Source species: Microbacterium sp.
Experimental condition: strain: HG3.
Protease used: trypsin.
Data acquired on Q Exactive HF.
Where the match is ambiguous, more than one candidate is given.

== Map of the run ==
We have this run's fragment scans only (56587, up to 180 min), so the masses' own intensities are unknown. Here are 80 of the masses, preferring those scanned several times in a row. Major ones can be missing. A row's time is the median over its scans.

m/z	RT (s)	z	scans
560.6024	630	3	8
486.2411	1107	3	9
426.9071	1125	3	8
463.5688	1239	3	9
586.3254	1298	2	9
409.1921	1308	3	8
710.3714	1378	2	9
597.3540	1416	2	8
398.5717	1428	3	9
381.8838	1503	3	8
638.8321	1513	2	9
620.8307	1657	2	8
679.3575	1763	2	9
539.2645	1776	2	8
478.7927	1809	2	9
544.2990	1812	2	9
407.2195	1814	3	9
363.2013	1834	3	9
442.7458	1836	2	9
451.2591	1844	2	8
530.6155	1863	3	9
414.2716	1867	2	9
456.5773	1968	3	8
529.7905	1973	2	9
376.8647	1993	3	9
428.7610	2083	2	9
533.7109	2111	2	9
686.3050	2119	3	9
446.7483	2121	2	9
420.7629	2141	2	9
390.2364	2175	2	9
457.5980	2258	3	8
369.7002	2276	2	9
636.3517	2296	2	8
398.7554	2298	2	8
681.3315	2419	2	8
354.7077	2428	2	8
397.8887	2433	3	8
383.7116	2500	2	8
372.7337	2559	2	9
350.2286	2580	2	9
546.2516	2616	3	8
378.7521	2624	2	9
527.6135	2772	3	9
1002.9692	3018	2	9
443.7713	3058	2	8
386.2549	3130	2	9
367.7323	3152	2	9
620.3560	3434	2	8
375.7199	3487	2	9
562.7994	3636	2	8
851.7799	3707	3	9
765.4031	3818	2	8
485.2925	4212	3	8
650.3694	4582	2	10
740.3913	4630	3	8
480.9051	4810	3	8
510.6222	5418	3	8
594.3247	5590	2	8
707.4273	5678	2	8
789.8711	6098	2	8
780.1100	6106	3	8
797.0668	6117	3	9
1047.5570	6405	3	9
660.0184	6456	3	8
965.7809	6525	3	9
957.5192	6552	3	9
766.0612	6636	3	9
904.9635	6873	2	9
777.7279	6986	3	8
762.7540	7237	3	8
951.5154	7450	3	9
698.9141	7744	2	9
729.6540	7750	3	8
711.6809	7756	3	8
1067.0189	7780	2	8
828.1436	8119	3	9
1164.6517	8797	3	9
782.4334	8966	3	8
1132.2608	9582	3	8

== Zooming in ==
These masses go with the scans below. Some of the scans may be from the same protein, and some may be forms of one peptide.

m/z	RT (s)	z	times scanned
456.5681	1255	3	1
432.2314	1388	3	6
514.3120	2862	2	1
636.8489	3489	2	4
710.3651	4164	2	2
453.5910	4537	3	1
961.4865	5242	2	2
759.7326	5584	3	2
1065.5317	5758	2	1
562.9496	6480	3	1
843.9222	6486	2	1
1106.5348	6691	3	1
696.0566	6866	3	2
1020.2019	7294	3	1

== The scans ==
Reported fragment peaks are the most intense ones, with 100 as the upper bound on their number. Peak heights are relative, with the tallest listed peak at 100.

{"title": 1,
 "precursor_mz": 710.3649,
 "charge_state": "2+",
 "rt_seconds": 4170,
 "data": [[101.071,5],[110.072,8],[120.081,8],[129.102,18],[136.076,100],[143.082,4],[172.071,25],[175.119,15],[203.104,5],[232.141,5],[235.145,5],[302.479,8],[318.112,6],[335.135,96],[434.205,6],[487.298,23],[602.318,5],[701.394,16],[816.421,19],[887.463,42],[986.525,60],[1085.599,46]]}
Interpretation: NGYVVADVDAALGR (near certain, 99%)
Peaks accounted for: {"136.076": "Imm-Y", "335.135": "b3", "986.525": "y10", "1085.599": "y11", "887.463": "y9", "172.071": "b2", "487.298": "y5", "816.421": "y8", "701.394": "y7", "175.119": "y1", "434.205": "b4", "318.112": "b3-NH3", "232.141": "y2", "143.082": "internal AA"}

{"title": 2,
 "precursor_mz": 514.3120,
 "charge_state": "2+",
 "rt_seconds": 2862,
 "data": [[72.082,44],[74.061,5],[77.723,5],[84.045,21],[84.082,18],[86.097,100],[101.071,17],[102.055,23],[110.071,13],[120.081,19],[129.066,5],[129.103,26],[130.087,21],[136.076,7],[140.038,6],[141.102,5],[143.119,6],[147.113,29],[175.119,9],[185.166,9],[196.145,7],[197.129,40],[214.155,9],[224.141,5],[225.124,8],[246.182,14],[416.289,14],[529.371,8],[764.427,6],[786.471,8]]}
Interpretation: QLEQLGLVK (near certain, 99%)
Peaks accounted for: {"86.097": "Imm-L/I", "72.082": "Imm-V", "147.113": "y1", "129.103": "y1-H2O", "102.055": "Imm-E", "130.087": "y1-NH3", "84.045": "Imm-E-H2O", "84.082": "Imm-K-NH3", "101.071": "a1", "246.182": "y2", "416.289": "y4", "214.155": "a2", "529.371": "y5", "225.124": "b2-NH3", "786.471": "y7", "764.427": "b7-H2O", "224.141": "b2-H2O"}

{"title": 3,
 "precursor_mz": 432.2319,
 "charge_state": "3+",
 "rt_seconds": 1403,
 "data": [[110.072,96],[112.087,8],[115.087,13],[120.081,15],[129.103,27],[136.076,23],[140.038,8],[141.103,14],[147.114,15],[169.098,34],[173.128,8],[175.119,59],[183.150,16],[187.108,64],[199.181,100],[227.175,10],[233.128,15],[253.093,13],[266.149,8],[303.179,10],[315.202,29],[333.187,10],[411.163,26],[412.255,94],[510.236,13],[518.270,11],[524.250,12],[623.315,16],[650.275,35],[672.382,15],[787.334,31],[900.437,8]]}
Interpretation: VTGHDIPYPPAK (very likely, 90%)
Source protein: Alpha-ketoacid dehydrogenase subunit beta (NMQ05_09280, A0ACD4B147, Microbacterium maritypicum)
Peaks accounted for: {"110.072": "Imm-H", "412.255": "y4", "315.202": "y3", "129.103": "y1-H2O", "411.163": "internal TGHD", "136.076": "Imm-Y", "623.315": "b6", "672.382": "y6", "147.114": "y1", "510.236": "b5", "173.128": "a2", "266.149": "internal PPA"}

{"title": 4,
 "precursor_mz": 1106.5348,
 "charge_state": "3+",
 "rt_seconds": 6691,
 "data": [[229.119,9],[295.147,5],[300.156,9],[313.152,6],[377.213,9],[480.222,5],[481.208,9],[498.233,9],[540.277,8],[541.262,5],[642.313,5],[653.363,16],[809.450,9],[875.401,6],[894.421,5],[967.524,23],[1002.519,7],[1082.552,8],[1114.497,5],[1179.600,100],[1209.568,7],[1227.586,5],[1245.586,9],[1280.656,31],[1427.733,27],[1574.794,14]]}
Interpretation: DLATGTTLDDEIPNTGGAFFTPDGTGVLYTTR picked at isotope +1 (very likely, 85%) / DLATGTTLDDEIPN[+0.9840]TGGAFFTPDGTGVLYTTR (long shot, 5%)
Deamidation and a 13C precursor both add about 1 Da.
Peaks accounted for under the best match: {"1179.600": "y11", "1280.656": "y12", "1427.733": "y13", "967.524": "y9", "653.363": "y5", "1574.794": "y14", "498.233": "internal PNTGGA", "1245.586": "b12", "300.156": "b3", "377.213": "y3", "229.119": "b2", "809.450": "y7", "540.277": "y4", "1082.552": "y10", "313.152": "internal PNT", "642.313": "b7-H2O", "1227.586": "b12-H2O", "1114.497": "b11-H2O", "541.262": "b6-H2O", "295.147": "internal FF"}

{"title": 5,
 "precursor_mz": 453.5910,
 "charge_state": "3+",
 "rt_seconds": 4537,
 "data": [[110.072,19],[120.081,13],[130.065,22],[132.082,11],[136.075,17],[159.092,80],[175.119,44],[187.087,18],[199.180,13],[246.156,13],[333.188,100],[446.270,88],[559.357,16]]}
Interpretation: YLHSLWLLSAR (near certain, 99%)
Source protein: Transport permease protein (F6W70_05845, A0A4Y4B4N5, Microbacterium maritypicum)
Peaks accounted for: {"333.188": "y3", "446.270": "y4", "159.092": "Imm-W", "175.119": "y1", "110.072": "Imm-H", "136.075": "Imm-Y", "559.357": "y5", "246.156": "y2"}

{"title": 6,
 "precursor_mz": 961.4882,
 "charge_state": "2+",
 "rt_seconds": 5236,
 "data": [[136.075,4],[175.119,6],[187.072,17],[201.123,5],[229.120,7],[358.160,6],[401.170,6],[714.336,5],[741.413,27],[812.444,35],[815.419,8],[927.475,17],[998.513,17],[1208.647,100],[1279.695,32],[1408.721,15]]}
Interpretation: GEVDLEAPLADAPPMGLAR (near certain, 99%)
Source protein: Alpha-ketoacid dehydrogenase subunit beta (NMQ05_09280, A0ACD4B147, Microbacterium maritypicum)
Peaks accounted for: {"1208.647": "y12", "812.444": "y8", "1279.695": "y13", "741.413": "y7", "998.513": "y10", "927.475": "y9", "187.072": "b2", "1408.721": "y14", "229.120": "internal EV", "175.119": "y1", "401.170": "b4", "358.160": "internal DLE", "201.123": "internal EV-CO", "714.336": "b7"}

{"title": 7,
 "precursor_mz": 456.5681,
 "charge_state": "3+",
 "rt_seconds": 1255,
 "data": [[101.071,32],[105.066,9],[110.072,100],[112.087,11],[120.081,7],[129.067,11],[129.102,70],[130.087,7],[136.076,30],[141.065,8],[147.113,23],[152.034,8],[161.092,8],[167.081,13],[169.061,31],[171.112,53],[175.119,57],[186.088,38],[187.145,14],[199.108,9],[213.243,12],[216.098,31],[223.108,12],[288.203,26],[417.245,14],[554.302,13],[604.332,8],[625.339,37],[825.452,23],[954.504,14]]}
Interpretation: PTSQESLAHELR (near certain, 99%)
Peaks accounted for: {"110.072": "Imm-H", "175.119": "y1", "171.112": "a2", "625.339": "y5", "101.071": "Imm-Q", "216.098": "internal SQ", "288.203": "y2", "825.452": "y7", "417.245": "y3", "954.504": "y8", "554.302": "y4", "112.087": "Imm-R-NH3", "199.108": "b2"}

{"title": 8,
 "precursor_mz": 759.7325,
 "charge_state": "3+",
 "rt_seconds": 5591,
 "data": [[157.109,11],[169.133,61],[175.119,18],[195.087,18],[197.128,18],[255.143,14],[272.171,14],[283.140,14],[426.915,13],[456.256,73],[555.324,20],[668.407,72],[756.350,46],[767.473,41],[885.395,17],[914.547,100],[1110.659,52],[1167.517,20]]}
Interpretation: unidentified

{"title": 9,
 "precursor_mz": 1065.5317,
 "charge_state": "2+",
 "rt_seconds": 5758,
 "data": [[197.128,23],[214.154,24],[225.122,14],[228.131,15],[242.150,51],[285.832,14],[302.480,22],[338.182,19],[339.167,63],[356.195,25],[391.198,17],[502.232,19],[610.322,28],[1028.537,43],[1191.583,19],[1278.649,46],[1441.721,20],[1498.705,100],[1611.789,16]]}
Interpretation: QLNYLGYSYGTFLGATYAK (near certain, 99%)
Source protein: Alpha/beta hydrolase (F6W70_03635, A0AAD3ZZB6, Microbacterium maritypicum)
Peaks accounted for: {"1498.705": "y14", "339.167": "b3-NH3", "242.150": "b2", "1278.649": "y12", "1028.537": "y10", "610.322": "y6", "356.195": "b3", "214.154": "a2", "1441.721": "y13", "502.232": "b4-NH3", "1191.583": "y11", "338.182": "b3-H2O", "391.198": "internal LNY", "1611.789": "y15", "225.122": "b2-NH3"}

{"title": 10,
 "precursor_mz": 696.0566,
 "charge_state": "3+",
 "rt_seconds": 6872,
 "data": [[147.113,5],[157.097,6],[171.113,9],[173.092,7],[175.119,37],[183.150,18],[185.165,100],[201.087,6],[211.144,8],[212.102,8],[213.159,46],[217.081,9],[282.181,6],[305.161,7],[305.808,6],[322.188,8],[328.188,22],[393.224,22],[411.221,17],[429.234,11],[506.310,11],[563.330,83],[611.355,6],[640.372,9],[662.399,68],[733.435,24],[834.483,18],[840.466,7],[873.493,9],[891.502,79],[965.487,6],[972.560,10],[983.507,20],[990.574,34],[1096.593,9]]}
Interpretation: VIDTPLAESGIVGTAVGLAFR (near certain, 99%)
Source protein: Alpha-ketoacid dehydrogenase subunit beta (NMQ05_09280, A0ACD4B147, Microbacterium maritypicum)
Peaks accounted for: {"185.165": "a2", "563.330": "y5", "891.502": "y9", "662.399": "y6", "213.159": "b2", "175.119": "y1", "990.574": "y10", "733.435": "y7", "328.188": "b3", "393.224": "y3", "983.507": "b10", "834.483": "y8", "183.150": "internal PL-CO", "411.221": "b4-H2O", "429.234": "b4", "506.310": "y4", "972.560": "y10-H2O", "217.081": "internal DT", "1096.593": "b11", "873.493": "y9-H2O", "171.113": "internal GI", "322.188": "y2", "211.144": "internal PL", "173.092": "internal TA", "305.161": "y2-NH3", "282.181": "internal PLA", "157.097": "internal VG", "965.487": "b10-H2O", "201.087": "internal AE"}

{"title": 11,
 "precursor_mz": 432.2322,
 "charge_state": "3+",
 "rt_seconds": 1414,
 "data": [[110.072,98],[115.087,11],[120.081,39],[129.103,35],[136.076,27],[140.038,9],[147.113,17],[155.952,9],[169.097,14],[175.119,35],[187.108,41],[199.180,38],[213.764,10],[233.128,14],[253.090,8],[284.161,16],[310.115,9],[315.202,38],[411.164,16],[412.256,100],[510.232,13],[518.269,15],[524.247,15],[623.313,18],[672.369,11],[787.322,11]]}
Same precursor as scan 3 and at about the same time. The peaks in common include scan 3's b5, b6, y1, y3, y4 and y6.
Interpretation: VTGHDIPYPPAK (very likely, 90%)
Source protein: Alpha-ketoacid dehydrogenase subunit beta (NMQ05_09280, A0ACD4B147, Microbacterium maritypicum)
Peaks accounted for: {"412.256": "y4", "110.072": "Imm-H", "315.202": "y3", "129.103": "y1-H2O", "136.076": "Imm-Y", "623.313": "b6", "147.113": "y1", "411.164": "internal TGHD", "169.097": "internal PA", "510.232": "b5", "672.369": "y6", "310.115": "internal GHD"}

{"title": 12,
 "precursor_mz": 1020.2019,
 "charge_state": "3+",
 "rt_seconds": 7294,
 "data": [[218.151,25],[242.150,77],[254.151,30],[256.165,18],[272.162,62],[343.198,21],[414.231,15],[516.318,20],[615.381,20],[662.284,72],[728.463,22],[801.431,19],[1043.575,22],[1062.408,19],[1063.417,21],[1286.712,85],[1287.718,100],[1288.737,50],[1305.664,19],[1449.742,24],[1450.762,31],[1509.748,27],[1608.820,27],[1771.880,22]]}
Interpretation: GYRPVVEIQ[+0.9840]FDGFVYPAFDQIVAQVAK picked at isotope +1 (very likely, 90%)
Source protein: Alpha-ketoacid dehydrogenase subunit beta (NMQ05_09280, A0ACD4B147, Microbacterium maritypicum)
Peaks accounted for: {"1287.718": "y12 iso1", "1286.712": "y12", "1509.748": "b13", "1608.820": "b14", "218.151": "y2", "1043.575": "b9", "728.463": "y7", "1771.880": "b15", "516.318": "y5", "615.381": "y6", "801.431": "b7", "1305.664": "b11"}

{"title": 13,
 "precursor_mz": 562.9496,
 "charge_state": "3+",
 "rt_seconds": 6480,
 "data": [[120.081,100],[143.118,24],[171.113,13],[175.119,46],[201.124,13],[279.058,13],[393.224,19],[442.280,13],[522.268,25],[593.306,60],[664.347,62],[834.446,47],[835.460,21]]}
Interpretation: FGMTMATLGLAAEFAR (very likely, 90%)
Peaks accounted for: {"120.081": "Imm-F", "664.347": "y6", "593.306": "y5", "834.446": "y8", "175.119": "y1", "522.268": "y4", "143.118": "internal LG-CO", "393.224": "y3", "171.113": "internal LG"}

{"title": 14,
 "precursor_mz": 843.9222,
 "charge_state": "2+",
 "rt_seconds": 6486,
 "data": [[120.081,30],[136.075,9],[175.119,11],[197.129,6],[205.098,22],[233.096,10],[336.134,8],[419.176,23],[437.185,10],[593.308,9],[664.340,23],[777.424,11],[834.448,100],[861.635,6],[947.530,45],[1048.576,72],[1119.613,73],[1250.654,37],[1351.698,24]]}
Same neutral mass as scan 13, in a different charge state and at about the same time. The peaks in common include that scan's y1, y5, y6 and y8.
Interpretation: FGMTMATLGLAAEFAR (near certain, 99%)
Peaks accounted for: {"834.448": "y8", "1119.613": "y11", "1048.576": "y10", "947.530": "y9", "1250.654": "y12", "120.081": "Imm-F", "1351.698": "y13", "664.340": "y6", "419.176": "b4-H2O", "205.098": "b2", "175.119": "y1", "777.424": "y7", "437.185": "b4", "233.096": "internal MT", "593.308": "y5", "336.134": "b3"}

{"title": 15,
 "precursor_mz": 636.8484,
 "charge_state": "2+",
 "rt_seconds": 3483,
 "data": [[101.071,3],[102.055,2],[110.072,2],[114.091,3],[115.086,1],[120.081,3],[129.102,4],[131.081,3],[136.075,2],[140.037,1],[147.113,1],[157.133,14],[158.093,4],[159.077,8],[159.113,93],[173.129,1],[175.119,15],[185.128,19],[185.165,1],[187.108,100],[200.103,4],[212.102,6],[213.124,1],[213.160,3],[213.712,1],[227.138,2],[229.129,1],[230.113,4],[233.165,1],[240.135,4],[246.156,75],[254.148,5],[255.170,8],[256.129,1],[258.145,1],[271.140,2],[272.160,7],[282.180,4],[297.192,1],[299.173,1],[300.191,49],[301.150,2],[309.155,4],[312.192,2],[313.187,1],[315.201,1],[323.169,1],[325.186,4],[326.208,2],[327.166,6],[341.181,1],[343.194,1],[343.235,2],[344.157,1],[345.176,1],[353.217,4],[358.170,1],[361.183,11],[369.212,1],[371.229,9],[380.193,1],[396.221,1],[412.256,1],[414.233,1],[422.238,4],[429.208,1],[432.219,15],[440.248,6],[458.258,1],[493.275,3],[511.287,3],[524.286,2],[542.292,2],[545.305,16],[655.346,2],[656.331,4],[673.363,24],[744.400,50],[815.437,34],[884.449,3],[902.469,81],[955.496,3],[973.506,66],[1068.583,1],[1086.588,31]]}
Interpretation: SVLASAAQLADAR (near certain, 99%)
Peaks accounted for: {"187.108": "b2", "159.113": "a2", "902.469": "y9", "246.156": "y2", "973.506": "y10", "744.400": "y7", "300.191": "b3", "815.437": "y8", "1086.588": "y11", "673.363": "y6", "185.128": "internal LA", "545.305": "y5", "432.219": "y4", "175.119": "y1", "157.133": "internal LA-CO", "361.183": "y3", "371.229": "b4", "159.077": "internal AS", "272.160": "internal LAS", "440.248": "b5-H2O", "212.102": "internal ASA-H2O", "254.148": "internal LAS-H2O", "656.331": "y6-NH3", "200.103": "internal AQ", "230.113": "internal ASA", "282.180": "b3-H2O", "353.217": "b4-H2O", "158.093": "y1-NH3", "511.287": "b6-H2O", "131.081": "internal AS-CO", "955.496": "y10-H2O", "213.160": "internal VL", "101.071": "Imm-Q", "655.346": "y6-H2O", "343.235": "a4", "271.140": "internal AAQ", "301.150": "internal ASAA", "185.165": "internal VL-CO", "343.194": "internal LASA", "229.129": "y2-NH3", "358.170": "internal SAAQ", "344.157": "y3-NH3", "458.258": "b5", "1068.583": "y11-H2O", "313.187": "internal AQL"}

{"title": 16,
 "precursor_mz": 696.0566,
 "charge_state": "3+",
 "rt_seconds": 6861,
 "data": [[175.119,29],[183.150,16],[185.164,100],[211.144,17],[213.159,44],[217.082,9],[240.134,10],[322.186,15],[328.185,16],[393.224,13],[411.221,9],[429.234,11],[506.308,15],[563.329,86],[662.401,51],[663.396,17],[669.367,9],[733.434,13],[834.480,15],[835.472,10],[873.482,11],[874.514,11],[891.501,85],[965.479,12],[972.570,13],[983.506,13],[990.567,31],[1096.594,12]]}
The same precursor as scan 10 and at about the same time. Recurring here: that scan's y3, y4, y5, y6, y7, y8, y9 and y10.
Interpretation: VIDTPLAESGIVGTAVGLAFR (near certain, 99%)
Source protein: Alpha-ketoacid dehydrogenase subunit beta (NMQ05_09280, A0ACD4B147, Microbacterium maritypicum)
Peaks accounted for: {"185.164": "a2", "563.329": "y5", "891.501": "y9", "662.401": "y6", "213.159": "b2", "990.567": "y10", "175.119": "y1", "211.144": "internal PL", "328.185": "b3", "183.150": "internal PL-CO", "834.480": "y8", "322.186": "y2", "506.308": "y4", "733.434": "y7", "983.506": "b10", "972.570": "y10-H2O", "393.224": "y3", "1096.594": "b11", "429.234": "b4", "411.221": "b4-H2O", "217.082": "internal DT"}

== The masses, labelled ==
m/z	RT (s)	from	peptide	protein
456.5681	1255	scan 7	PTSQESLAHELR	-
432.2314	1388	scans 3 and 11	VTGHDIPYPPAK	Alpha-ketoacid dehydrogenase subunit beta (A0ACD4B147)
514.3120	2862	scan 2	QLEQLGLVK	-
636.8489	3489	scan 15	SVLASAAQLADAR	-
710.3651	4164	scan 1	NGYVVADVDAALGR	-
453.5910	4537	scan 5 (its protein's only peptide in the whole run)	YLHSLWLLSAR	Transport permease protein (A0A4Y4B4N5) (rests on one peptide)
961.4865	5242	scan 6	GEVDLEAPLADAPPMGLAR	Alpha-ketoacid dehydrogenase subunit beta (A0ACD4B147)
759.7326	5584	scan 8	unknown	-
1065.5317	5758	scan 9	QLNYLGYSYGTFLGATYAK	Alpha/beta hydrolase (A0AAD3ZZB6)
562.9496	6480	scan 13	FGMTMATLGLAAEFAR	-
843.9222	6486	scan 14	FGMTMATLGLAAEFAR	-
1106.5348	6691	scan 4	DLATGTTLDDEIPNTGGAFFTPDGTGVLYTTR picked at isotope +1	-
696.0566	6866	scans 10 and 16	VIDTPLAESGIVGTAVGLAFR	Alpha-ketoacid dehydrogenase subunit beta (A0ACD4B147)
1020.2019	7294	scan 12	GYRPVVEIQ[+0.9840]FDGFVYPAFDQIVAQVAK picked at isotope +1	Alpha-ketoacid dehydrogenase subunit beta (A0ACD4B147)

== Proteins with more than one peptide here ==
- Scans 3, 6, 10, 11, 12 and 16: 4 peptides of Alpha-ketoacid dehydrogenase subunit beta (NMQ05_09280, A0ACD4B147, Microbacterium maritypicum). These scans cover residues 53-100, 181-199 and 294-305 of its 336 residues.